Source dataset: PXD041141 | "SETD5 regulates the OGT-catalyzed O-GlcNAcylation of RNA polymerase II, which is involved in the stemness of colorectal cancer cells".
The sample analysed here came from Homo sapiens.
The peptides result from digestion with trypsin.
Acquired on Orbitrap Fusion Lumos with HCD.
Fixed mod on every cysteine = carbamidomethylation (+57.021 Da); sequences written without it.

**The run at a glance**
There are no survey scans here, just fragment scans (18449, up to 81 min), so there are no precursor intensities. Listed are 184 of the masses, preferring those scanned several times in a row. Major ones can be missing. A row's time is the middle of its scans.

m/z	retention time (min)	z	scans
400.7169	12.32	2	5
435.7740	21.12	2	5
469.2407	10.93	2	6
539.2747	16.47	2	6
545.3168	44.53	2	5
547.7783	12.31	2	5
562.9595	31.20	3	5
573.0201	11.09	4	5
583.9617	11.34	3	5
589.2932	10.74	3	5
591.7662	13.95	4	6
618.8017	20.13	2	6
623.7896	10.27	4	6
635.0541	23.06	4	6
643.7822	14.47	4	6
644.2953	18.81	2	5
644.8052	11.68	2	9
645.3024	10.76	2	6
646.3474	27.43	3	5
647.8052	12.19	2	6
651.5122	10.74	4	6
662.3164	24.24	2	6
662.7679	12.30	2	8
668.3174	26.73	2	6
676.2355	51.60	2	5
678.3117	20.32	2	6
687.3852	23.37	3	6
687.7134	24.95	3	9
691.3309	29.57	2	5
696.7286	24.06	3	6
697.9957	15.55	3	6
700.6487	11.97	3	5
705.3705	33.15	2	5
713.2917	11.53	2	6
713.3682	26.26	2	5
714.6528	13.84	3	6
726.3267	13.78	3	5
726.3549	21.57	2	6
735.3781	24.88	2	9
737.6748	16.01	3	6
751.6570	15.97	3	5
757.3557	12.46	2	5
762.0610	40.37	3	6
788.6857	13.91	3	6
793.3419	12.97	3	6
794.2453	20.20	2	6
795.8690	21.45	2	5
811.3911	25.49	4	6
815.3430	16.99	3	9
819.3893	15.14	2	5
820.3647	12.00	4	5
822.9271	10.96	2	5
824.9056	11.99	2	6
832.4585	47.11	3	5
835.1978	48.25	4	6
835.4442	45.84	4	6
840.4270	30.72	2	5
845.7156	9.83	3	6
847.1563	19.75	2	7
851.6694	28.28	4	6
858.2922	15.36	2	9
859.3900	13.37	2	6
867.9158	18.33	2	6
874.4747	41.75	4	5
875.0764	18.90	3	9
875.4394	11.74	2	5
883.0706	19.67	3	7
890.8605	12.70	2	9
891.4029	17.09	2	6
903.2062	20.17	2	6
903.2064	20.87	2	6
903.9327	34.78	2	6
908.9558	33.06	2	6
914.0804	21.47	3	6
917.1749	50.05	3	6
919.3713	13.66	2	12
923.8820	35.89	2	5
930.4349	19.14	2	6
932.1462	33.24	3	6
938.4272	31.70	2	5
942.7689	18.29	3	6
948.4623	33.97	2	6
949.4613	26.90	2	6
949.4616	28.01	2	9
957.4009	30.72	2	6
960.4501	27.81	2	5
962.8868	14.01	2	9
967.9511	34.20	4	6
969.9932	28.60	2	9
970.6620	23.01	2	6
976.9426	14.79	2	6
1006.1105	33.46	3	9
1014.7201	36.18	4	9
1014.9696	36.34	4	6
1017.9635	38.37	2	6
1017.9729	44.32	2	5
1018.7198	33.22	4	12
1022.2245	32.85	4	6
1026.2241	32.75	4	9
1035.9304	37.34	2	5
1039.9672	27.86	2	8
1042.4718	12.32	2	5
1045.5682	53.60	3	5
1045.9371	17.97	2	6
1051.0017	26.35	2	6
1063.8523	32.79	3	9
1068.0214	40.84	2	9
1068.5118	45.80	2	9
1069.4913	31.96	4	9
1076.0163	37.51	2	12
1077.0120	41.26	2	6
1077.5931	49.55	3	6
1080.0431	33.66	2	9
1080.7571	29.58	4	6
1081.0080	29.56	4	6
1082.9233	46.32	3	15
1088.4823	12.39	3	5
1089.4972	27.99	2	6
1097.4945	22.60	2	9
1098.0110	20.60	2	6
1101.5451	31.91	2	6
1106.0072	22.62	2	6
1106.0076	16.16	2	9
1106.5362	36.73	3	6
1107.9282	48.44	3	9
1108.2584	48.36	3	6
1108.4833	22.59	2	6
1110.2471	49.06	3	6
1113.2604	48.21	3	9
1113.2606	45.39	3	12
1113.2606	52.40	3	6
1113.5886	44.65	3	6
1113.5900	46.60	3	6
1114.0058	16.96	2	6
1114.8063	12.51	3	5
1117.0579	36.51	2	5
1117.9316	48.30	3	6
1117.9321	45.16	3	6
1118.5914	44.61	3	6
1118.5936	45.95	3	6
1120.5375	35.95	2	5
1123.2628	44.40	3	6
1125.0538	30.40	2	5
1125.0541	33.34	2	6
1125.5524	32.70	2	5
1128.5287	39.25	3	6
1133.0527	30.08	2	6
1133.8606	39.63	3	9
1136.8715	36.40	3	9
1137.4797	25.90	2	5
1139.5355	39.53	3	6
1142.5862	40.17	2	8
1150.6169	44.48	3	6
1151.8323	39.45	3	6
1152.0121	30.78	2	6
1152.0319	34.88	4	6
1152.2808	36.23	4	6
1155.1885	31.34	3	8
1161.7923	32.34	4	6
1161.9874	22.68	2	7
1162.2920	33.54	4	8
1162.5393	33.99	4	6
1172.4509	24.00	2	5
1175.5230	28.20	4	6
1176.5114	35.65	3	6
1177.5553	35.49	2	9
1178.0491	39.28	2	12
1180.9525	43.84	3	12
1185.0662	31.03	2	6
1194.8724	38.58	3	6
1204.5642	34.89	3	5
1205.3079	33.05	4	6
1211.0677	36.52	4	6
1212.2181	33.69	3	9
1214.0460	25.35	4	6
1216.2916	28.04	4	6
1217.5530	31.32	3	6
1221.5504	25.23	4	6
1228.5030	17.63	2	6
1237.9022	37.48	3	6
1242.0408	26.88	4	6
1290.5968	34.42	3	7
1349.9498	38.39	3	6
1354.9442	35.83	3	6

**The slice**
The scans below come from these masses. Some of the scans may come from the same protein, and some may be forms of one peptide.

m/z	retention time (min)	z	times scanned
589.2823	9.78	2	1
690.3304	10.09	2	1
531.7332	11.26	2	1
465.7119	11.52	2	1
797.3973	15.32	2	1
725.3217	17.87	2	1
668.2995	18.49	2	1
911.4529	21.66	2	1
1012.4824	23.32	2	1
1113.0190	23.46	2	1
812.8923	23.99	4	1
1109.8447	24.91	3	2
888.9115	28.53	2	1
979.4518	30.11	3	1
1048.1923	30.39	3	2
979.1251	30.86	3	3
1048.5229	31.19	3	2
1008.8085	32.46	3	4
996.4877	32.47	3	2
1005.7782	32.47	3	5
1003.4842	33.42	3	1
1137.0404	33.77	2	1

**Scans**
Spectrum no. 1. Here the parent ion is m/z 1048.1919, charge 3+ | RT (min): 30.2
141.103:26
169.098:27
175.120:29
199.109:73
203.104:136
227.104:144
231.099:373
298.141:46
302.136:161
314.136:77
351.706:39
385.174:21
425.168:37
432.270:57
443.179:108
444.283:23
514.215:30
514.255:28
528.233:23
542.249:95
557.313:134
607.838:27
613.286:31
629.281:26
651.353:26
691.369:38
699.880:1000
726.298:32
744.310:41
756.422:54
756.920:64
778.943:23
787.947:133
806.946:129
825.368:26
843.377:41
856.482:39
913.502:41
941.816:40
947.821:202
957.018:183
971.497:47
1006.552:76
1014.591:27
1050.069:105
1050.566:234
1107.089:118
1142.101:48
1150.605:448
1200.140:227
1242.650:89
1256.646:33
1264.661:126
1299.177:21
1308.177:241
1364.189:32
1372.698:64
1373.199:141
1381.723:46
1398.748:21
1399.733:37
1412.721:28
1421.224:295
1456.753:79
Fragment ions:
175.120 → y1 +R
432.270 → y3 +TR
351.706 → y6 2+ +GVN
557.313 → y10 2+
607.838 → y11 2+ +T
651.353 → y12 2+ +S
1398.748 → y13 +P
699.880 → y13 2+
756.422 → y14 2+ +I
806.946 → y15 2+ +T
856.482 → y16 2+ +V
913.502 → y17 2+ +N
957.018 → y18 2+ +S
1006.552 → y19 2+ +V
1050.069 → y20 2+ +S
1107.089 → y21 2+ +N
1150.605 → y22 2+ +S
1200.140 → y23 2+ +V
1264.661 → y24 2+ +E
1308.177 → y25 2+ +S
1372.698 → y26 2+ +E
1421.224 → y27 2+ +P
947.821 → y27 3+
1456.753 → y28 2+ +A
971.497 → y28 3+
231.099 → b2 +TE
302.136 → b3 +A
528.233 → b5 +PE
744.310 → b7 +SE
843.377 → b8 +V
1381.723 → y13-NH3
691.369 → y13-NH3 2+
1142.101 → y22-NH3 2+
1299.177 → y25-H2O 2+
1364.189 → y26-NH3 2+
1412.721 → y27-NH3 2+
726.298 → b7-H2O
825.368 → b8-H2O
203.104 → a2
141.103 → int(AP-CO)
169.098 → int(AP)
199.109 → int(TP)
227.104 → int(PE)
298.141 → int(EAP)
314.136 → int(PES)
385.174 → int(APES)
443.179 → int(PESE)
542.249 → int(PESEV)
629.281 → int(PESEVS)
756.920 → y14 2+ isotope
1050.566 → y20 2+ isotope
1373.199 → y26 2+ isotope
Call: TEAPESEVSNSVSNVTIPSTPQSVGVNTRR [99%]
From: Histone-lysine N-methyltransferase SETD5 (SETD5, Q9C0A6)

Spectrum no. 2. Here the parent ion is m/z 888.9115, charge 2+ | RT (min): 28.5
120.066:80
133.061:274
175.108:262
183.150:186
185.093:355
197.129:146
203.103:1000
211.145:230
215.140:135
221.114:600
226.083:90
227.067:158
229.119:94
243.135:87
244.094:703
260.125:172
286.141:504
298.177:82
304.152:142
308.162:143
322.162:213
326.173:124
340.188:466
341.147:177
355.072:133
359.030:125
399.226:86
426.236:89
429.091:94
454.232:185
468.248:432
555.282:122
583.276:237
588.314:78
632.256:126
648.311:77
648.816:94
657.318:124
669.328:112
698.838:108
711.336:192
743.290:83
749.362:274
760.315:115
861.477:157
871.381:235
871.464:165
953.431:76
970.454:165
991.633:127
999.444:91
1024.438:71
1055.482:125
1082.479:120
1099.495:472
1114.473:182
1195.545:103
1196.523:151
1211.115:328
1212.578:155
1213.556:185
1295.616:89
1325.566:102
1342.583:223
Fragment ions:
120.066 → y1 +T
221.114 → y2 +T
322.162 → y3 +T
244.094 → b2 +DQ
341.147 → b3 +P
454.232 → b4 +L
583.276 → b5 +E
711.336 → b6 +Q
999.444 → b9 +SNS
1114.473 → b10 +D
1342.583 → b12 +VE
203.103 → y2-H2O
304.152 → y3-H2O
226.083 → b2-H2O
227.067 → b2-NH3
1196.523 → b11-NH3
1325.566 → b12-NH3
426.236 → a4
555.282 → a5
340.188 → int(PLE)
468.248 → int(QPLE)
669.328 → int(PLEQSN)
Call: DQPLEQSNSDVEITTT [99%]
From: Histone-lysine N-methyltransferase SETD5 (SETD5, Q9C0A6)

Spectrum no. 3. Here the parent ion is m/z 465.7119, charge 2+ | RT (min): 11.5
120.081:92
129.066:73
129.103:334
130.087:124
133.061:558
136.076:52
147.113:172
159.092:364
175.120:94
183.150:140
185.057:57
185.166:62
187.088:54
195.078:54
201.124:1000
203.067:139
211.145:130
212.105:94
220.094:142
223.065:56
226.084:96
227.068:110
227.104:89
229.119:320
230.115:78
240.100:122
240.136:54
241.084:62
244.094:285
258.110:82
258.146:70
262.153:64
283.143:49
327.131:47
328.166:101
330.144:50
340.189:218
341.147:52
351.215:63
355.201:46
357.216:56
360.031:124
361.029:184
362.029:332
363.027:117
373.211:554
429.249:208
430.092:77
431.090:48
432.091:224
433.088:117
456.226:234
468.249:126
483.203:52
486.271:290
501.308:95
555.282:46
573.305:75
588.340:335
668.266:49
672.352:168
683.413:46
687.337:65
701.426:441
Fragment ions:
133.061 → y1 +N
220.094 → y2 +S
687.337 → y6
244.094 → b2 +DQ
341.147 → b3 +P
203.067 → y2-NH3
330.144 → y3-H2O
226.084 → b2-H2O
227.068 → b2-NH3
Call: DQPLEQSN [95%]
From: Histone-lysine N-methyltransferase SETD5 (SETD5, Q9C0A6)

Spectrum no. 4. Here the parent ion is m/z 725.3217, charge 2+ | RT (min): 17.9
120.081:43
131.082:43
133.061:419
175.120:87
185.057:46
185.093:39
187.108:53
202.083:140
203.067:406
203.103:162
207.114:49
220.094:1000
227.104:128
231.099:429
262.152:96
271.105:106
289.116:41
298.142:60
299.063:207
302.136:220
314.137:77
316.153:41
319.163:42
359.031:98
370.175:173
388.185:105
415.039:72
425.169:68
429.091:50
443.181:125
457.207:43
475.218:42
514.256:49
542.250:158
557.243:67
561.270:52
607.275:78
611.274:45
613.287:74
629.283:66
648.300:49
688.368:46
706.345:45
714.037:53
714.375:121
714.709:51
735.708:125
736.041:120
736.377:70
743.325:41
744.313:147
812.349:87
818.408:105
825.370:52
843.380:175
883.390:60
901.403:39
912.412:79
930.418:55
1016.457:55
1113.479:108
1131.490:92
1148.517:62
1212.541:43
Relative to scan 1, this peptide measures about 1692.93 Da lighter. Shared peaks include scan 1's b2, b3, b7 and b8.
Fragment ions:
133.061 → y1 +N
220.094 → y2 +S
319.163 → y3 +V
607.275 → y6 +SNS
706.345 → y7 +V
1148.517 → y11
231.099 → b2 +TE
302.136 → b3 +A
744.313 → b7
843.380 → b8 +V
930.418 → b9 +S
1131.490 → b11 +NS
202.083 → y2-H2O
203.067 → y2-NH3
388.185 → y4-H2O
825.370 → b8-H2O
912.412 → b9-H2O
1113.479 → b11-H2O
1212.541 → b12-H2O
203.103 → a2
187.108 → int(VS)
227.104 → int(PE)
271.105 → int(SNS-H2O)
289.116 → int(SNS)
298.142 → int(EAP)
314.137 → int(PES)
316.153 → int(SEV)
443.181 → int(PESE)
542.250 → int(PESEV)
629.283 → int(PESEVS)
Call: TEAPESEVSNSVSN [99%]
From: Histone-lysine N-methyltransferase SETD5 (SETD5, Q9C0A6)

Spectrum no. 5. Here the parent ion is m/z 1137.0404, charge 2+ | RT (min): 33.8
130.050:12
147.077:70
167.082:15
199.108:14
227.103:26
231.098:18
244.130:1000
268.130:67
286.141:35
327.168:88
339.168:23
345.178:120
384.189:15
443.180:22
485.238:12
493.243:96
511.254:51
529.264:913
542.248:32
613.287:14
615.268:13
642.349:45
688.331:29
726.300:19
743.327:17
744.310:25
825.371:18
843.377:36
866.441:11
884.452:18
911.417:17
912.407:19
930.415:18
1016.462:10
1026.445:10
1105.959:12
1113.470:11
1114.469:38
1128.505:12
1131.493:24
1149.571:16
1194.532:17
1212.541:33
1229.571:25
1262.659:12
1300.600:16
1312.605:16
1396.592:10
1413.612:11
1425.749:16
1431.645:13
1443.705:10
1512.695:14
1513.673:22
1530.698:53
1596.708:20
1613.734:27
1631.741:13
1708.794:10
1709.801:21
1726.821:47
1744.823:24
Compared with scan 4, this peptide measures about 823.44 Da heavier. The peaks in common include that scan's b2, b7, b8, b9 and b11.
Fragment ions:
147.077 → y1 +Q
244.130 → y2 +P
345.178 → y3 +T
529.264 → y5 +PS
642.349 → y6 +I
231.098 → b2 +TE
615.268 → b6
744.310 → b7 +E
843.377 → b8 +V
930.415 → b9 +S
1131.493 → b11 +NS
1431.645 → b14 +VSN
1530.698 → b15 +V
1631.741 → b16 +T
1744.823 → b17 +I
130.050 → y1-NH3
227.103 → y2-NH3
327.168 → y3-H2O
511.254 → y5-H2O
726.300 → b7-H2O
825.371 → b8-H2O
912.407 → b9-H2O
1026.445 → b10-H2O
1113.470 → b11-H2O
1114.469 → b11-NH3
1212.541 → b12-H2O
1413.612 → b14-H2O
1512.695 → b15-H2O
1513.673 → b15-NH3
1613.734 → b16-H2O
1726.821 → b17-H2O
199.108 → int(TP)
268.130 → int(PST-H2O)
286.141 → int(PST)
443.180 → int(PESE)
542.248 → int(PESEV)
Call: TEAPESEVSNSVSNVTIPSTPQ [99%]
From: Histone-lysine N-methyltransferase SETD5 (SETD5, Q9C0A6)

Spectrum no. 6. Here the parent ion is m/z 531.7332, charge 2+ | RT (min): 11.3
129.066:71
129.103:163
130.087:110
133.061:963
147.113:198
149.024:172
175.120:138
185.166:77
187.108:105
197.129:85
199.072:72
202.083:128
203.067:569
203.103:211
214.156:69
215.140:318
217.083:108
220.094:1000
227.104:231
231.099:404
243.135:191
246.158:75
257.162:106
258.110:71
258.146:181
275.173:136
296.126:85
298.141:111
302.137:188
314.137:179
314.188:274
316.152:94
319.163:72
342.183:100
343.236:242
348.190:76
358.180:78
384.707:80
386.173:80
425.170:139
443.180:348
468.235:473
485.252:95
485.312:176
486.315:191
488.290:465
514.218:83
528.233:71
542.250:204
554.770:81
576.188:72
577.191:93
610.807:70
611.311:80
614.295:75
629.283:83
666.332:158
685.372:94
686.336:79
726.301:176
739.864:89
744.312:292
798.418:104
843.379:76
Relative to scan 4, the neutral mass is about 387.18 Da lighter. Recurring here: scan 4's b2, b3, b7, b8, y1, y2 and y3.
Fragment ions:
133.061 → y1 +N
220.094 → y2 +S
319.163 → y3 +V
231.099 → b2 +TE
302.137 → b3 +A
528.233 → b5 +PE
744.312 → b7 +SE
843.379 → b8 +V
202.083 → y2-H2O
203.067 → y2-NH3
726.301 → b7-H2O
203.103 → a2
296.126 → int(PES-H2O)
298.141 → int(EAP)
314.137 → int(PES)
316.152 → int(SEV)
443.180 → int(PESE)
542.250 → int(PESEV)
629.283 → int(PESEVS)
Call: TEAPESEVSN [99%]
From: Histone-lysine N-methyltransferase SETD5 (SETD5, Q9C0A6)

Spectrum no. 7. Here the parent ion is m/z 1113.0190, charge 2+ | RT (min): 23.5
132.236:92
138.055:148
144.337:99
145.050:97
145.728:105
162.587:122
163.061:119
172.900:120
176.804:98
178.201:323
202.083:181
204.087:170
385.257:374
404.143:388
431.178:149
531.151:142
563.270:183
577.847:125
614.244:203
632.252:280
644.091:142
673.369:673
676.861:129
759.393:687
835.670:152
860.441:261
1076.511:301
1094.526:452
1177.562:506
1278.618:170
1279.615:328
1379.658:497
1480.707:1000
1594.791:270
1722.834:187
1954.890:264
Fragment ions:
563.270 → y5
759.393 → y7 +PV
860.441 → y8 +T
1076.511 → y10 +SE
1177.562 → y11 +T
1278.618 → y12 +T
1379.658 → y13 +T
1480.707 → y14 +T
1722.834 → y16 +EI
202.083 → b2 +SN
404.143 → b4 +SD
632.252 → b6 +VE
614.244 → b6-H2O
431.178 → int(SDVE)
Call: SNSDVEITTTTSETPVGEETK [99%]
From: Histone-lysine N-methyltransferase SETD5 (SETD5, Q9C0A6)

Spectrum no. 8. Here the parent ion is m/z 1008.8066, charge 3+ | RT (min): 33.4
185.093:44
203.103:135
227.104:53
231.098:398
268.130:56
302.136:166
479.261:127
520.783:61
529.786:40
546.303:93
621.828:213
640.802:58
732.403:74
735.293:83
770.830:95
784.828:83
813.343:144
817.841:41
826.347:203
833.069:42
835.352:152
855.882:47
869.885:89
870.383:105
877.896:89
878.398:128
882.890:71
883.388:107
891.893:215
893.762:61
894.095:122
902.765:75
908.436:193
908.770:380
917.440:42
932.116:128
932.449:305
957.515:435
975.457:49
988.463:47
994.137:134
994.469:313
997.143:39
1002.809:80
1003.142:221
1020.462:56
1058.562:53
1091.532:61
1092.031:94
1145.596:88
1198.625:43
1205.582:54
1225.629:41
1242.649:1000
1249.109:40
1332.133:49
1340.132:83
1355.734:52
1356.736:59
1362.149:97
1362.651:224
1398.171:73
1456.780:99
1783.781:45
Fragment ions:
546.303 → y5
732.403 → y7 +SV
957.515 → y9 +PQ
479.261 → y9 2+
1058.562 → y10 +T
529.786 → y10 2+
1145.596 → y11 +S
1242.649 → y12 +P
621.828 → y12 2+
1355.734 → y13 +I
1456.780 → y14 +T
1205.582 → y23 2+
1249.109 → y24 2+ +S
1362.149 → y26 2+ +PE
908.436 → y26 3+
932.116 → y27 3+ +A
231.098 → b2 +TE
302.136 → b3 +A
520.783 → y10-H2O 2+
1225.629 → y12-NH3
203.103 → a2
1002.809 → parent-H2O 3+
1003.142 → parent-NH3 3+
185.093 → int(PS)
227.104 → int(PE)
908.770 → y26 3+ isotope
932.449 → y27 3+ isotope
1356.736 → y13 isotope
1362.651 → y26 2+ isotope
Call: TEAPESEVSNSVSNVTIPSTPQSVGVNTR with a calcium ion in place of two protons (+37.947 Da); the site is not settled [40%]
From: Histone-lysine N-methyltransferase SETD5 (SETD5, Q9C0A6), if the peptide is right

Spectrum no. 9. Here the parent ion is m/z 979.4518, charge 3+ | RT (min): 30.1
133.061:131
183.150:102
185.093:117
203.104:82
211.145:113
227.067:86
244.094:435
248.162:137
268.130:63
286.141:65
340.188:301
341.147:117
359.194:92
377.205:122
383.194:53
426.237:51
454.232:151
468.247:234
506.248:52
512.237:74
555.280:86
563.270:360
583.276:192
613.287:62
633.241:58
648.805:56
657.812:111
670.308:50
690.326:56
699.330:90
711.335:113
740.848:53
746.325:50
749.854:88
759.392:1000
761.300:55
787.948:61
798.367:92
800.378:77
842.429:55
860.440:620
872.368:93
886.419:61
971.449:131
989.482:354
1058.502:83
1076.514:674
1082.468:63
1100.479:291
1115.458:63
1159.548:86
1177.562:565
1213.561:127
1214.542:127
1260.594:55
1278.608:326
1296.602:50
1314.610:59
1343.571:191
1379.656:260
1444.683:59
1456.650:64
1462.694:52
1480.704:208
Against scan 7, the neutral mass is about 711.31 Da heavier. The peaks in common include that scan's y5, y7, y8, y10, y11, y12, y13 and y14. Moved by the same mass: that scan's b4 to 1115.458 (b10 here), b6 to 1343.571 (b12 here).
Fragment ions:
248.162 → y2 +TK
377.205 → y3 +E
506.248 → y4 +E
563.270 → y5 +G
759.392 → y7 +PV
860.440 → y8 +T
989.482 → y9 +E
1076.514 → y10 +S
1177.562 → y11 +T
1278.608 → y12 +T
1379.656 → y13 +T
1480.704 → y14 +T
244.094 → b2 +DQ
341.147 → b3 +P
454.232 → b4 +L
583.276 → b5 +E
711.335 → b6 +Q
798.367 → b7 +S
1115.458 → b10 +N(+0.98)SD
1343.571 → b12 +VE
1456.650 → b13 +I
359.194 → y3-H2O
842.429 → y8-H2O
1058.502 → y10-H2O
1159.548 → y11-H2O
1260.594 → y12-H2O
1462.694 → y14-H2O
227.067 → b2-NH3
426.237 → a4
555.280 → a5
183.150 → int(PL-CO)
185.093 → int(TT-H2O)
203.104 → int(TT)
211.145 → int(PL)
268.130 → int(VGE-H2O)
286.141 → int(VGE)
340.188 → int(PLE)
383.194 → int(PVGE)
468.247 → int(QPLE)
512.237 → int(PVGEE)
613.287 → int(PVGEET)
670.308 → int(PLEQSN(+0.98))
Call: DQPLEQSN(+0.98)SDVEITTTTSETPVGEETK [95%]
From: Histone-lysine N-methyltransferase SETD5 (SETD5, Q9C0A6)

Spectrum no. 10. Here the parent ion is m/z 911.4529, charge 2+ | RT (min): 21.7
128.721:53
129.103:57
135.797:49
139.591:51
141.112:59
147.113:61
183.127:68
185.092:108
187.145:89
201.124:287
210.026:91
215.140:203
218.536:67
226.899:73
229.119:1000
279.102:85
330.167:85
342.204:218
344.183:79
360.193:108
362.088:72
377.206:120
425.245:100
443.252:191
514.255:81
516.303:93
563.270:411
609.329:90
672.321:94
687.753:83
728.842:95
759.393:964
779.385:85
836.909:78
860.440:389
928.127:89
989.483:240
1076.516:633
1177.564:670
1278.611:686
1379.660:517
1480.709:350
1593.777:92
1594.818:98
Relative to scan 7, the neutral mass is about 403.13 Da lighter. Shared peaks include scan 7's y5, y7, y8, y10, y11, y12, y13 and y14. Shifted by that mass: scan 7's b6 to 229.119 (b2 here).
Fragment ions:
147.113 → y1 +K
377.206 → y3 +ET
563.270 → y5 +GE
759.393 → y7 +PV
860.440 → y8 +T
989.483 → y9 +E
1076.516 → y10 +S
1177.564 → y11 +T
1278.611 → y12 +T
1379.660 → y13 +T
1480.709 → y14 +T
229.119 → b2 +VE
342.204 → b3 +I
443.252 → b4 +T
129.103 → y1-H2O
425.245 → b4-H2O
201.124 → a2
187.145 → int(IT-CO)
215.140 → int(IT)
344.183 → int(EIT)
Call: VEITTTTSETPVGEETK [99%]
From: Histone-lysine N-methyltransferase SETD5 (SETD5, Q9C0A6)

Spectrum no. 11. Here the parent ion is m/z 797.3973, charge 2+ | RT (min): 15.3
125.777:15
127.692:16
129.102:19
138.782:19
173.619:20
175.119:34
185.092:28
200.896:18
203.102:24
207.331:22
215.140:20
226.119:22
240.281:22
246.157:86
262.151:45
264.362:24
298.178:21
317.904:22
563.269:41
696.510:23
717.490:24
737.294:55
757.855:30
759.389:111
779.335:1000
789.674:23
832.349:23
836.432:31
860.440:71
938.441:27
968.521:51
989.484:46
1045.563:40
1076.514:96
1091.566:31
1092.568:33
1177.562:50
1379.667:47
Relative to scan 10, this peptide measures about 228.11 Da lighter. The peaks in common include scan 10's y5, y7, y8, y9, y10, y11 and y13. Moved by the same mass: that scan's b4 to 215.140 (b2 here).
Fragment ions:
563.269 → y5
759.389 → y7 +PV
860.440 → y8 +T
989.484 → y9 +E
1076.514 → y10 +S
1177.562 → y11 +T
1379.667 → y13 +TT
215.140 → b2 +IT
129.102 → y1-H2O
298.178 → b3-H2O
Call: ITTTTSETPVGEETK [99%]
From: Histone-lysine N-methyltransferase SETD5 (SETD5, Q9C0A6)

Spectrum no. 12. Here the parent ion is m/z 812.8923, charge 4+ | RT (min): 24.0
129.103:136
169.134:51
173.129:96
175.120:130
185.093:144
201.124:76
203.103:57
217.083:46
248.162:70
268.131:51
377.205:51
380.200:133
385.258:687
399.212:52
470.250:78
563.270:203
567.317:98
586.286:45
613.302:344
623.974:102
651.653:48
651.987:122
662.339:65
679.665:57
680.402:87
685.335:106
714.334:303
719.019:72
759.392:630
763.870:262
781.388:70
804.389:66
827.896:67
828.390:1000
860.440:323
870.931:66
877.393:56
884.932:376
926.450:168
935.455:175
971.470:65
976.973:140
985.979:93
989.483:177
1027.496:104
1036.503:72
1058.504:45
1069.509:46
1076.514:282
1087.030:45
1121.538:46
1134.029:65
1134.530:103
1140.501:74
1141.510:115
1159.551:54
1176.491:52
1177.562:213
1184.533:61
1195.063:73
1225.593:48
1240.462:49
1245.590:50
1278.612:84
Against scan 9, this peptide measures about 312.21 Da heavier. Recurring here: scan 9's y3, y5, y7, y8, y9, y10, y11 and y12.
Fragment ions:
248.162 → y2 +TK
377.205 → y3 +E
563.270 → y5 +GE
662.339 → y6 +V
759.392 → y7 +P
380.200 → y7 2+
860.440 → y8 +T
989.483 → y9 +E
1076.514 → y10 +S
1177.562 → y11 +T
1278.612 → y12 +T
1225.593 → b10
613.302 → b10 2+
714.334 → b12 2+ +SD
763.870 → b13 2+ +V
828.390 → b14 2+ +E
884.932 → b15 2+ +I
935.455 → b16 2+ +T
623.974 → b16 3+
985.979 → b17 2+ +T
1036.503 → b18 2+ +T
1087.030 → b19 2+ +T
1195.063 → b21 2+ +SE
1245.590 → b22 2+ +T
129.103 → y1-H2O
971.470 → y9-H2O
1058.504 → y10-H2O
1159.551 → y11-H2O
926.450 → b16-H2O 2+
976.973 → b17-H2O 2+
1027.496 → b18-H2O 2+
1121.538 → b20-H2O 2+
185.093 → int(TT-H2O)
203.103 → int(TT)
217.083 → int(SE)
Call: RRDQPLEQSN(+0.98)SDVEITTTTSETPVGEETK [85%]; else RRDQ(+0.98)PLEQSNSDVEITTTTSETPVGEETK [5%]; else RRDQPLEQ(+0.98)SNSDVEITTTTSETPVGEETK [5%]
From: Histone-lysine N-methyltransferase SETD5 (SETD5, Q9C0A6)

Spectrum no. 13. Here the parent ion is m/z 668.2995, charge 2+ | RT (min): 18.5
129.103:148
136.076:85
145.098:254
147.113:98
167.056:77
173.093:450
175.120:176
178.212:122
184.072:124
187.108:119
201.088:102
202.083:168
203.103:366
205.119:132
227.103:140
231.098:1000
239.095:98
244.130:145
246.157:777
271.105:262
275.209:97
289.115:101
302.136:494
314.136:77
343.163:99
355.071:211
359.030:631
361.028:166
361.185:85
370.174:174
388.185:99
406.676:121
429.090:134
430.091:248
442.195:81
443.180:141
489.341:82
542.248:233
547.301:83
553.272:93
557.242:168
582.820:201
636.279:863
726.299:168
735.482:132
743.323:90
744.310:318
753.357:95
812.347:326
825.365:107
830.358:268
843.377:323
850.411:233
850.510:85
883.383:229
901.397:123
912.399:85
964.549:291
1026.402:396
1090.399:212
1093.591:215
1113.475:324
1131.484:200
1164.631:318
Relative to scan 4, the neutral mass is about 114.04 Da lighter. Shared peaks include that scan's b2, b3, b7, b8 and b11. Shifted by that mass: scan 4's y3 to 205.119 (y2 here).
Fragment ions:
205.119 → y2 +VS
231.098 → b2 +TE
302.136 → b3 +A
744.310 → b7
843.377 → b8 +V
1131.484 → b11 +SNS
187.108 → y2-H2O
388.185 → y4-H2O
726.299 → b7-H2O
825.365 → b8-H2O
912.399 → b9-H2O
1113.475 → b11-H2O
203.103 → a2
271.105 → int(SNS-H2O)
289.115 → int(SNS)
314.136 → int(PES)
443.180 → int(PESE)
542.248 → int(PESEV)
Call: TEAPESEVSNSVS [90%]
From: Histone-lysine N-methyltransferase SETD5 (SETD5, Q9C0A6)

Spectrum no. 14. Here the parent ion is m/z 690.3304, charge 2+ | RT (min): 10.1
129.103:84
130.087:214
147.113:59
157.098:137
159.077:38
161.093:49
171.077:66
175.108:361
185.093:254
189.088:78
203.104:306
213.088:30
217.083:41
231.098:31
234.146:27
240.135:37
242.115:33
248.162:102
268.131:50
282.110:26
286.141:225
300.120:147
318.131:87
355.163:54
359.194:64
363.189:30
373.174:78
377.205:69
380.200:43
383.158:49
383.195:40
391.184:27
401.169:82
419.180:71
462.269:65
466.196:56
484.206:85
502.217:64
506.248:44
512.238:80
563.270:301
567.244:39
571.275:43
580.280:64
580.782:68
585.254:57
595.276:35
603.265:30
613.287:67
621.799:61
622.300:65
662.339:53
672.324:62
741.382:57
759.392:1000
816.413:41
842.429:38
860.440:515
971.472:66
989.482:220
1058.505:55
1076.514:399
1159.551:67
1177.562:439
Against scan 11, this peptide measures about 214.13 Da lighter. Shared peaks include scan 11's y5, y7, y8, y9, y10 and y11.
Fragment ions:
147.113 → y1 +K
248.162 → y2 +T
377.205 → y3 +E
506.248 → y4 +E
563.270 → y5 +G
662.339 → y6 +V
759.392 → y7 +P
380.200 → y7 2+
860.440 → y8 +T
989.482 → y9 +E
1076.514 → y10 +S
1177.562 → y11 +T
203.104 → b2 +TT
391.184 → b4 +TS
129.103 → y1-H2O
130.087 → y1-NH3
359.194 → y3-H2O
741.382 → y7-H2O
842.429 → y8-H2O
971.472 → y9-H2O
1058.505 → y10-H2O
1159.551 → y11-H2O
580.280 → y11-H2O 2+
185.093 → b2-H2O
286.141 → b3-H2O
373.174 → b4-H2O
502.217 → b5-H2O
603.265 → b6-H2O
175.108 → a2
363.189 → a4
157.098 → int(VG)
161.093 → int(TS-CO)
171.077 → int(TS-H2O)
189.088 → int(TS)
213.088 → int(ET-H2O)
217.083 → int(SE)
231.098 → int(ET)
300.120 → int(TSE-H2O)
318.131 → int(TSE)
383.195 → int(PVGE)
419.180 → int(TTSE)
512.238 → int(PVGEE)
613.287 → int(PVGEET)
580.782 → y11-H2O 2+ isotope
Call: TTTSETPVGEETK [99%]
From: Histone-lysine N-methyltransferase SETD5 (SETD5, Q9C0A6)

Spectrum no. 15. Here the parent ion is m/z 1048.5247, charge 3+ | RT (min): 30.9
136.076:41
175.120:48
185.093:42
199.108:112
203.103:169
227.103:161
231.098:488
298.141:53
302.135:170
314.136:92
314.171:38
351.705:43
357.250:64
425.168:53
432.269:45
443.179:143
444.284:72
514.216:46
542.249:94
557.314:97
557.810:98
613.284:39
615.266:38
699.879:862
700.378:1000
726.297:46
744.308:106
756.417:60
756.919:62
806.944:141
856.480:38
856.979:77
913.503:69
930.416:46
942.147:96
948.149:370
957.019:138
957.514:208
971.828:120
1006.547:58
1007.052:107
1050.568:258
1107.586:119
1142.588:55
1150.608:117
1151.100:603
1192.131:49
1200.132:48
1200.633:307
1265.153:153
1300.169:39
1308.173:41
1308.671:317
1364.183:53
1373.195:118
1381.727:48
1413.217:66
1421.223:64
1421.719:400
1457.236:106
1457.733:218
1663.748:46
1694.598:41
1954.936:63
Fragment ions:
175.120 → y1 +R
432.269 → y3 +TR
351.705 → y6 2+ +GVN
557.314 → y10 2+
699.879 → y13 2+ +PST
756.417 → y14 2+ +I
806.944 → y15 2+ +T
856.480 → y16 2+ +V
913.503 → y17 2+ +N
957.019 → y18 2+ +S
1006.547 → y19 2+ +V
1107.586 → y21 2+ +N(+0.98)S
1151.100 → y22 2+ +S
1200.633 → y23 2+ +V
1265.153 → y24 2+ +E
1308.671 → y25 2+ +S
1373.195 → y26 2+ +E
1421.719 → y27 2+ +P
948.149 → y27 3+
1457.236 → y28 2+ +A
971.828 → y28 3+
231.098 → b2 +TE
302.135 → b3 +A
615.266 → b6 +PES
744.308 → b7 +E
930.416 → b9 +VS
1381.727 → y13-NH3
1142.588 → y22-NH3 2+
1300.169 → y25-NH3 2+
1364.183 → y26-H2O 2+
1413.217 → y27-NH3 2+
726.297 → b7-H2O
203.103 → a2
185.093 → int(PS)
199.108 → int(TP)
227.103 → int(PE)
298.141 → int(EAP)
314.136 → int(PES)
443.179 → int(PESE)
542.249 → int(PESEV)
700.378 → y13 2+ isotope
756.919 → y14 2+ isotope
856.979 → y16 2+ isotope
957.514 → y18 2+ isotope
1007.052 → y19 2+ isotope
1457.733 → y28 2+ isotope
Call: TEAPESEVSN(+0.98)SVSNVTIPSTPQSVGVNTRR [35%]; else TEAPESEVSNSVSN(+0.98)VTIPSTPQSVGVNTRR [30%]
From: Histone-lysine N-methyltransferase SETD5 (SETD5, Q9C0A6), if the peptide is right

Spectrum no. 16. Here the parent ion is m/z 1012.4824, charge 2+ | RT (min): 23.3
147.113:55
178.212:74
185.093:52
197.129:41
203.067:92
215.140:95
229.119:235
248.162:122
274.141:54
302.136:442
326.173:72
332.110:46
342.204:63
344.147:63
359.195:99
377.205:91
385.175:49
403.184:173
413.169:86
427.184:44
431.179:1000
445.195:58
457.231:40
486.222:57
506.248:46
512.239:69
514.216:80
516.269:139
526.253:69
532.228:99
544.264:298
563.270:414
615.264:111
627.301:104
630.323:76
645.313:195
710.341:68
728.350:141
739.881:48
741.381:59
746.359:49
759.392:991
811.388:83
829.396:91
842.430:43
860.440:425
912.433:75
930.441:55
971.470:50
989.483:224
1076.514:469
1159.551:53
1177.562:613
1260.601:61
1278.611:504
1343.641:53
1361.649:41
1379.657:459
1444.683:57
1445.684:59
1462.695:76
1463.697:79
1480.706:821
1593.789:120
Relative to scan 7, the neutral mass is about 201.07 Da lighter. Recurring here: scan 7's y5, y7, y8, y10, y11, y12, y13 and y14. Moved by the same mass: that scan's b4 to 203.067 (b2 here), b6 to 431.179 (b4 here).
Fragment ions:
147.113 → y1 +K
248.162 → y2 +T
377.205 → y3 +E
506.248 → y4 +E
563.270 → y5 +G
759.392 → y7 +PV
860.440 → y8 +T
989.483 → y9 +E
1076.514 → y10 +S
1177.562 → y11 +T
1278.611 → y12 +T
1379.657 → y13 +T
1480.706 → y14 +T
1593.789 → y15 +I
203.067 → b2 +SD
302.136 → b3 +V
431.179 → b4 +E
544.264 → b5 +I
645.313 → b6 +T
746.359 → b7 +T
359.195 → y3-H2O
741.381 → y7-H2O
842.430 → y8-H2O
971.470 → y9-H2O
1159.551 → y11-H2O
1260.601 → y12-H2O
1361.649 → y13-H2O
1462.695 → y14-H2O
413.169 → b4-H2O
526.253 → b5-H2O
627.301 → b6-H2O
728.350 → b7-H2O
829.396 → b8-H2O
930.441 → b9-H2O
274.141 → a3
403.184 → a4
516.269 → a5
197.129 → int(PV)
215.140 → int(IT)
229.119 → int(VE)
342.204 → int(VEI)
344.147 → int(DVE)
457.231 → int(DVEI)
512.239 → int(PVGEE)
1463.697 → y14-H2O isotope
Call: SDVEITTTTSETPVGEETK [99%]
From: Histone-lysine N-methyltransferase SETD5 (SETD5, Q9C0A6)

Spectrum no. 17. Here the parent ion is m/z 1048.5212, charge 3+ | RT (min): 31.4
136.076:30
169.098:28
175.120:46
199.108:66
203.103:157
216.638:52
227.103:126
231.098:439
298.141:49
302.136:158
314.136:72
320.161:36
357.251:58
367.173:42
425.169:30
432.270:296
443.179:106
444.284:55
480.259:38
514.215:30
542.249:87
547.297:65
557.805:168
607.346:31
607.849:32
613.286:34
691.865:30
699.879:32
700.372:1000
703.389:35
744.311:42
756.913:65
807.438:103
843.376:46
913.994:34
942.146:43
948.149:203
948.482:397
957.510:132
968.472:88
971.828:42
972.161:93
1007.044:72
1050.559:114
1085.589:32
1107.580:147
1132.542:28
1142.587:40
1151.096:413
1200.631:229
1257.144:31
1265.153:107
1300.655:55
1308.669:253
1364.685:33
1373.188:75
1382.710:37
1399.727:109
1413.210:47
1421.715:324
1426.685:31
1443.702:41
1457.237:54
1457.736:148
Compared with scan 1, the neutral mass is about 0.99 Da heavier. Shared peaks include scan 1's b2, b3, b7, b8, y1 and y3. Moved by the same mass, divided by the ion's charge: that scan's y10 2+ to 557.805, y13 to 1399.727, y13 2+ to 700.372, y14 2+ to 756.913, y15 2+ to 807.438.
Fragment ions:
175.120 → y1 +R
432.270 → y3 +TR
216.638 → y3 2+
547.297 → y4 +N(+0.98)
703.389 → y6 +GV
557.805 → y10 2+
1399.727 → y13 +PST
700.372 → y13 2+
756.913 → y14 2+ +I
807.438 → y15 2+ +T
913.994 → y17 2+ +NV
957.510 → y18 2+ +S
1007.044 → y19 2+ +V
1050.559 → y20 2+ +S
1107.580 → y21 2+ +N
1151.096 → y22 2+ +S
1200.631 → y23 2+ +V
1265.153 → y24 2+ +E
1308.669 → y25 2+ +S
1373.188 → y26 2+ +E
1421.715 → y27 2+ +P
948.149 → y27 3+
1457.237 → y28 2+ +A
971.828 → y28 3+
231.098 → b2 +TE
302.136 → b3 +A
744.311 → b7
843.376 → b8 +V
1382.710 → y13-NH3
1142.587 → y22-NH3 2+
1364.685 → y26-NH3 2+
1413.210 → y27-NH3 2+
203.103 → a2
169.098 → int(AP)
199.108 → int(TP)
227.103 → int(PE)
298.141 → int(EAP)
314.136 → int(PES)
443.179 → int(PESE)
542.249 → int(PESEV)
948.482 → y27 3+ isotope
972.161 → y28 3+ isotope
1457.736 → y28 2+ isotope
Call: TEAPESEVSNSVSNVTIPSTPQSVGVN(+0.98)TRR [99%]
From: Histone-lysine N-methyltransferase SETD5 (SETD5, Q9C0A6)

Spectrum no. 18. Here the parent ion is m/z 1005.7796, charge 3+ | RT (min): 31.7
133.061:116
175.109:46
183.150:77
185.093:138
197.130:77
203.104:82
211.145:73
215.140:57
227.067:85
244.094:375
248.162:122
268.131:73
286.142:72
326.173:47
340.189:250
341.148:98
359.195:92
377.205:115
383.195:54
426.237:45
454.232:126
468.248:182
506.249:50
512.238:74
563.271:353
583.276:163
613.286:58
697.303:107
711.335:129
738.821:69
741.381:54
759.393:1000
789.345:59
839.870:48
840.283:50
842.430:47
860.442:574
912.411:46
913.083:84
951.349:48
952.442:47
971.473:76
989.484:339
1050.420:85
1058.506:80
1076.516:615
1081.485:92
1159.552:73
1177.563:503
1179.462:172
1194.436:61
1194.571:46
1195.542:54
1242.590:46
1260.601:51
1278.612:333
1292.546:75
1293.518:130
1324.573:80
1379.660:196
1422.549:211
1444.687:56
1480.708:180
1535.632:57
Compared with scan 9, this peptide measures about 78.98 Da heavier. Shared peaks include that scan's y7, y8, y9, y10, y11, y12, y13 and y14. Moved by the same mass: scan 9's b10 to 1194.436, b12 to 1422.549, b13 to 1535.632.
Fragment ions:
248.162 → y2 +TK
377.205 → y3 +E
506.249 → y4 +E
563.271 → y5 +G
759.393 → y7 +PV
860.442 → y8 +T
989.484 → y9 +E
1076.516 → y10 +S
1177.563 → y11 +T
1278.612 → y12 +T
1379.660 → y13 +T
1480.708 → y14 +T
244.094 → b2 +DQ
341.148 → b3 +P
454.232 → b4 +L
583.276 → b5 +E
711.335 → b6 +Q
912.411 → b8 +SN
1194.436 → b10 +S(+79.97)D
1293.518 → b11 +V
1422.549 → b12 +E
1535.632 → b13 +I
359.195 → y3-H2O
741.381 → y7-H2O
842.430 → y8-H2O
971.473 → y9-H2O
1058.506 → y10-H2O
1159.552 → y11-H2O
1260.601 → y12-H2O
227.067 → b2-NH3
1324.573 → b12-H3PO4
426.237 → a4
175.109 → int(TT-CO)
183.150 → int(PL-CO)
185.093 → int(TT-H2O)
197.130 → int(PV)
203.104 → int(TT)
211.145 → int(PL)
215.140 → int(IT)
268.131 → int(VGE-H2O)
286.142 → int(VGE)
340.189 → int(PLE)
383.195 → int(PVGE)
468.248 → int(QPLE)
512.238 → int(PVGEE)
613.286 → int(PVGEET)
Call: DQPLEQSNS(+79.97)DVEITTTTSETPVGEETK [85%]; else DQPLEQS(+79.97)NSDVEITTTTSETPVGEETK [10%]
From: Histone-lysine N-methyltransferase SETD5 (SETD5, Q9C0A6)

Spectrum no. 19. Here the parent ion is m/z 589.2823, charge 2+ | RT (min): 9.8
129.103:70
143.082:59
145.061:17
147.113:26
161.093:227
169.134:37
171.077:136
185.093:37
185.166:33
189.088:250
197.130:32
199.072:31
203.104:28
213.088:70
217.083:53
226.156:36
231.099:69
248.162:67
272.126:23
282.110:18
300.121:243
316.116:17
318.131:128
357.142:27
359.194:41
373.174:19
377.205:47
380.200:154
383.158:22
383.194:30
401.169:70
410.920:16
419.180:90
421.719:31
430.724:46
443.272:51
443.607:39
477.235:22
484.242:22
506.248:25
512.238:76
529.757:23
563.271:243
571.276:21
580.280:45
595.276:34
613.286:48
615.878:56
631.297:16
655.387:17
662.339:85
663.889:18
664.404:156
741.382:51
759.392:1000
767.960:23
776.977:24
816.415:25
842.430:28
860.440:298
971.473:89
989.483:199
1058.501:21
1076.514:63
Compared with scan 14, this peptide measures about 202.10 Da lighter. Shared peaks include scan 14's y4, y5, y6, y7, y7 2+, y8, y9 and y10. Moved by the same mass: scan 14's b4 to 189.088 (b2 here).
Fragment ions:
147.113 → y1 +K
248.162 → y2 +T
377.205 → y3 +E
506.248 → y4 +E
563.271 → y5 +G
662.339 → y6 +V
759.392 → y7 +P
380.200 → y7 2+
860.440 → y8 +T
430.724 → y8 2+
989.483 → y9 +E
1076.514 → y10 +S
189.088 → b2 +TS
318.131 → b3 +E
419.180 → b4 +T
129.103 → y1-H2O
359.194 → y3-H2O
741.382 → y7-H2O
842.430 → y8-H2O
421.719 → y8-H2O 2+
971.473 → y9-H2O
1058.501 → y10-H2O
529.757 → y10-H2O 2+
171.077 → b2-H2O
300.121 → b3-H2O
401.169 → b4-H2O
161.093 → a2
580.280 → parent-H2O 2+
169.134 → int(PV-CO)
197.130 → int(PV)
199.072 → int(SE-H2O)
203.104 → int(ET-CO)
213.088 → int(ET-H2O)
217.083 → int(SE)
231.099 → int(ET)
316.116 → int(GEE)
383.194 → int(PVGE)
512.238 → int(PVGEE)
613.286 → int(PVGEET)
Call: TSETPVGEETK [99%]
From: Histone-lysine N-methyltransferase SETD5 (SETD5, Q9C0A6)

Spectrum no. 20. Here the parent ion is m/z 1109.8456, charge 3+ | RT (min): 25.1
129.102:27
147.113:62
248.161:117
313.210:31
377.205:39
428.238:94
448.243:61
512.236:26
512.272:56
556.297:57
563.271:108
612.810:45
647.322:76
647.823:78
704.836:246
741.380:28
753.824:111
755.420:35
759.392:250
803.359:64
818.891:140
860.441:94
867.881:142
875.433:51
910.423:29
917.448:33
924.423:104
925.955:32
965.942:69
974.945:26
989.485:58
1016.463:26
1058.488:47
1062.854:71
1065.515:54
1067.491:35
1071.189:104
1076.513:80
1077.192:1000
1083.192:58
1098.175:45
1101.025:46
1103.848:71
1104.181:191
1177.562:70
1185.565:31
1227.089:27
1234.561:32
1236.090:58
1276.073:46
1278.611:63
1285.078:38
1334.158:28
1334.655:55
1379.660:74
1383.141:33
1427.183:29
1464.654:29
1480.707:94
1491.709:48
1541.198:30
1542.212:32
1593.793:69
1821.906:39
Against scan 18, this peptide measures about 312.20 Da heavier. The peaks in common include scan 18's y7, y8, y9, y10, y11, y12, y13 and y14. Moved by the same mass: that scan's b2 to 556.297 (b4 here).
Fragment ions:
147.113 → y1 +K
248.161 → y2 +T
377.205 → y3 +E
563.271 → y5 +GE
759.392 → y7 +PV
860.441 → y8 +T
989.485 → y9 +E
1076.513 → y10 +S
1177.562 → y11 +T
1278.611 → y12 +T
1379.660 → y13 +T
1480.707 → y14 +T
1593.793 → y15 +I
1821.906 → y17 +VE
313.210 → b2 +RR
428.238 → b3 +D
556.297 → b4 +Q
448.243 → b7 2+ +PLE
512.272 → b8 2+ +Q
612.810 → b10 2+ +SN
753.824 → b12 2+ +S(+79.97)D
803.359 → b13 2+ +V
867.881 → b14 2+ +E
924.423 → b15 2+ +I
974.945 → b16 2+ +T
1234.561 → b21 2+
1285.078 → b22 2+ +T
1383.141 → b24 2+ +PV
129.102 → y1-H2O
741.380 → y7-H2O
647.322 → b11-H3PO4 2+
704.836 → b12-H3PO4 2+
818.891 → b14-H3PO4 2+
875.433 → b15-H3PO4 2+
925.955 → b16-H3PO4 2+
965.942 → b16-H2O 2+
1016.463 → b17-H2O 2+
1185.565 → b21-H3PO4 2+
1236.090 → b22-H3PO4 2+
1276.073 → b22-H2O 2+
1334.158 → b24-H3PO4 2+
1427.183 → b26-H3PO4 2+
1491.709 → b27-H3PO4 2+
1077.192 → parent-H3PO4 3+
1103.848 → parent-H2O 3+
1104.181 → parent-NH3 3+
512.236 → int(PVGEE)
647.823 → b11-H3PO4 2+ isotope
1334.655 → b24-H3PO4 2+ isotope
Call: RRDQPLEQSNS(+79.97)DVEITTTTSETPVGEETK [90%]; else RRDQPLEQS(+79.97)NSDVEITTTTSETPVGEETK [5%]
From: Histone-lysine N-methyltransferase SETD5 (SETD5, Q9C0A6)

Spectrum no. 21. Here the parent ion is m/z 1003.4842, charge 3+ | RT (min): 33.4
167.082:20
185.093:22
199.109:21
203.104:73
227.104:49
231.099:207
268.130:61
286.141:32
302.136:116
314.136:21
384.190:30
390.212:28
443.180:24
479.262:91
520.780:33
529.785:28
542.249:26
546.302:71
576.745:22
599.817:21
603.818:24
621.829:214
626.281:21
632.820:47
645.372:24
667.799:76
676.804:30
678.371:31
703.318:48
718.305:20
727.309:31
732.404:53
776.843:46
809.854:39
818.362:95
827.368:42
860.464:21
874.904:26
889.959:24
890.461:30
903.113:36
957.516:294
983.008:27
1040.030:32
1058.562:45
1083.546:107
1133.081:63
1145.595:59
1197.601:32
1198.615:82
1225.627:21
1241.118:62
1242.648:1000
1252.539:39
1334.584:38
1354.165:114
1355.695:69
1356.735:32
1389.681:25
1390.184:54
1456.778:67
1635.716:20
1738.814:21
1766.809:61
Fragment ions: none
Call: no peptide assigned

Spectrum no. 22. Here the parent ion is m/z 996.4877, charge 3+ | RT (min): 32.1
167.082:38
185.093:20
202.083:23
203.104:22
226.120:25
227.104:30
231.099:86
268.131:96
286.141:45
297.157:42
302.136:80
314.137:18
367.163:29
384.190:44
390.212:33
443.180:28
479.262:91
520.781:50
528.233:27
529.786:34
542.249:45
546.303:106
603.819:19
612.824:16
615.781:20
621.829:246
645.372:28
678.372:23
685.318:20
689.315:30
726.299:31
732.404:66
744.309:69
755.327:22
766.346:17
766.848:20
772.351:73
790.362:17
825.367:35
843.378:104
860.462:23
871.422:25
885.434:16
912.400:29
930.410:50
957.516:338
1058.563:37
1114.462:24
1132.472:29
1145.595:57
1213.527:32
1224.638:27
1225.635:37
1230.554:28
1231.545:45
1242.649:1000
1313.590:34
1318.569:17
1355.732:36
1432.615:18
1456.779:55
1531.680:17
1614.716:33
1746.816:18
Relative to scan 17, the neutral mass is about 156.10 Da lighter. The peaks in common include scan 17's b2, b3, b7 and b8.
Fragment ions:
390.212 → y3 +NTR
546.303 → y5 +GV
645.372 → y6 +V
732.404 → y7 +S
860.462 → y8 +Q
957.516 → y9 +P
479.262 → y9 2+
1058.563 → y10 +T
529.786 → y10 2+
1145.595 → y11 +S
1242.649 → y12 +P
621.829 → y12 2+
1355.732 → y13 +I
678.372 → y13 2+
1456.779 → y14 +T
231.099 → b2 +TE
302.136 → b3 +A
528.233 → b5 +PE
744.309 → b7 +SE
843.378 → b8 +V
930.410 → b9 +S
1132.472 → b11 +N(+0.98)S
1231.545 → b12 +V
1318.569 → b13 +S
1432.615 → b14 +N
1531.680 → b15 +V
520.781 → y10-H2O 2+
1224.638 → y12-H2O
612.824 → y12-H2O 2+
726.299 → b7-H2O
825.367 → b8-H2O
912.400 → b9-H2O
1114.462 → b11-H2O
1213.527 → b12-H2O
1614.716 → b16-H2O
203.104 → a2
167.082 → int(PS-H2O)
185.093 → int(PS)
202.083 → int(SN)
226.120 → int(PQ)
227.104 → int(PE)
268.131 → int(PST-H2O)
286.141 → int(PST)
314.137 → int(PES)
443.180 → int(PESE)
542.249 → int(PESEV)
1225.635 → y12-H2O isotope
Call: TEAPESEVSN(+0.98)SVSNVTIPSTPQSVGVNTR [95%]
From: Histone-lysine N-methyltransferase SETD5 (SETD5, Q9C0A6)

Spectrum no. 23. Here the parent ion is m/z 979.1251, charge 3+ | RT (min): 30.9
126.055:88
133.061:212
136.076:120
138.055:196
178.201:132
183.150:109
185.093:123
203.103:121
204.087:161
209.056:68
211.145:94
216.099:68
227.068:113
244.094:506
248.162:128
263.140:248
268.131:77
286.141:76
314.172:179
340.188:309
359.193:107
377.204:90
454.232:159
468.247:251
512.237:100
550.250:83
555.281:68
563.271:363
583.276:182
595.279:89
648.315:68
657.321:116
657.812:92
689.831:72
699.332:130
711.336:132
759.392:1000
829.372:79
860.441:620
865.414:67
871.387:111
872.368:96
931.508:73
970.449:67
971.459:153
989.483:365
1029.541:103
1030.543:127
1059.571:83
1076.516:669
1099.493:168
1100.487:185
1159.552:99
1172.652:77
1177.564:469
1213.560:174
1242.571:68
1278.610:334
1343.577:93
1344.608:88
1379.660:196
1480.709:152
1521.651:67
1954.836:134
Compared with scan 9, this peptide measures about 0.98 Da lighter. Shared peaks include that scan's y7, y8, y9, y10, y11, y12, y13 and y14.
Fragment ions:
248.162 → y2 +TK
377.204 → y3 +E
563.271 → y5 +GE
759.392 → y7 +PV
860.441 → y8 +T
989.483 → y9 +E
1076.516 → y10 +S
1177.564 → y11 +T
1278.610 → y12 +T
1379.660 → y13 +T
1480.709 → y14 +T
244.094 → b2 +DQ
454.232 → b4 +PL
583.276 → b5 +E
711.336 → b6 +Q
359.193 → y3-H2O
1159.552 → y11-H2O
227.068 → b2-NH3
216.099 → a2
555.281 → a5
183.150 → int(PL-CO)
185.093 → int(TT-H2O)
203.103 → int(TT)
211.145 → int(PL)
268.131 → int(VGE-H2O)
286.141 → int(VGE)
340.188 → int(PLE)
468.247 → int(QPLE)
512.237 → int(PVGEE)
Call: DQPLEQSNSDVEITTTTSETPVGEETK [99%]
From: Histone-lysine N-methyltransferase SETD5 (SETD5, Q9C0A6)

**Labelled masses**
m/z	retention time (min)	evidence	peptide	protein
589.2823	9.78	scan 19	TSETPVGEETK	SETD5
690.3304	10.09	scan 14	TTTSETPVGEETK	SETD5
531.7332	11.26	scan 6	TEAPESEVSN	SETD5
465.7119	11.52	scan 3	DQPLEQSN	SETD5
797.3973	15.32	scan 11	ITTTTSETPVGEETK	SETD5
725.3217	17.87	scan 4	TEAPESEVSNSVSN	SETD5
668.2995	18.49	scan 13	TEAPESEVSNSVS	SETD5
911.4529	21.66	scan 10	VEITTTTSETPVGEETK	SETD5
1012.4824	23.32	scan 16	SDVEITTTTSETPVGEETK	SETD5
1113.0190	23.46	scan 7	SNSDVEITTTTSETPVGEETK	SETD5
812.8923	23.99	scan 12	RRDQPLEQSN(+0.98)SDVEITTTTSETPVGEETK (site uncertain)	SETD5
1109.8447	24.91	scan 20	RRDQPLEQSNS(+79.97)DVEITTTTSETPVGEETK (site uncertain)	SETD5
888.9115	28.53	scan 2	DQPLEQSNSDVEITTT	SETD5
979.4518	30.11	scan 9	DQPLEQSN(+0.98)SDVEITTTTSETPVGEETK	SETD5
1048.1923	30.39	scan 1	TEAPESEVSNSVSNVTIPSTPQSVGVNTRR	SETD5
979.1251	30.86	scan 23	DQPLEQSNSDVEITTTTSETPVGEETK	SETD5
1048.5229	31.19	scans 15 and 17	TEAPESEVSNSVSNVTIPSTPQSVGVN(+0.98)TRR	SETD5
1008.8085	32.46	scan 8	TEAPESEVSNSVSNVTIPSTPQSVGVNTR + a calcium ion in place of two protons (+37.947 Da) (site open) (only a guess)	SETD5, if the peptide is right
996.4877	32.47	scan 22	TEAPESEVSN(+0.98)SVSNVTIPSTPQSVGVNTR	SETD5
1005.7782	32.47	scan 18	DQPLEQSNS(+79.97)DVEITTTTSETPVGEETK (site uncertain)	SETD5
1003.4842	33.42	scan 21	unlabelled	-
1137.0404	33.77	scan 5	TEAPESEVSNSVSNVTIPSTPQ	SETD5

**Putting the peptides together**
- Scans 1, 2, 3, 4, 5, 6, 7, 9, 10, 11, 12, 13, 14, 16, 17, 18, 19, 20, 22 and 23: 16 peptides of Histone-lysine N-methyltransferase SETD5 (SETD5, Q9C0A6). These scans cover residues 531-589 of its 1442 residues. Scans 8 and 15 may belong here too.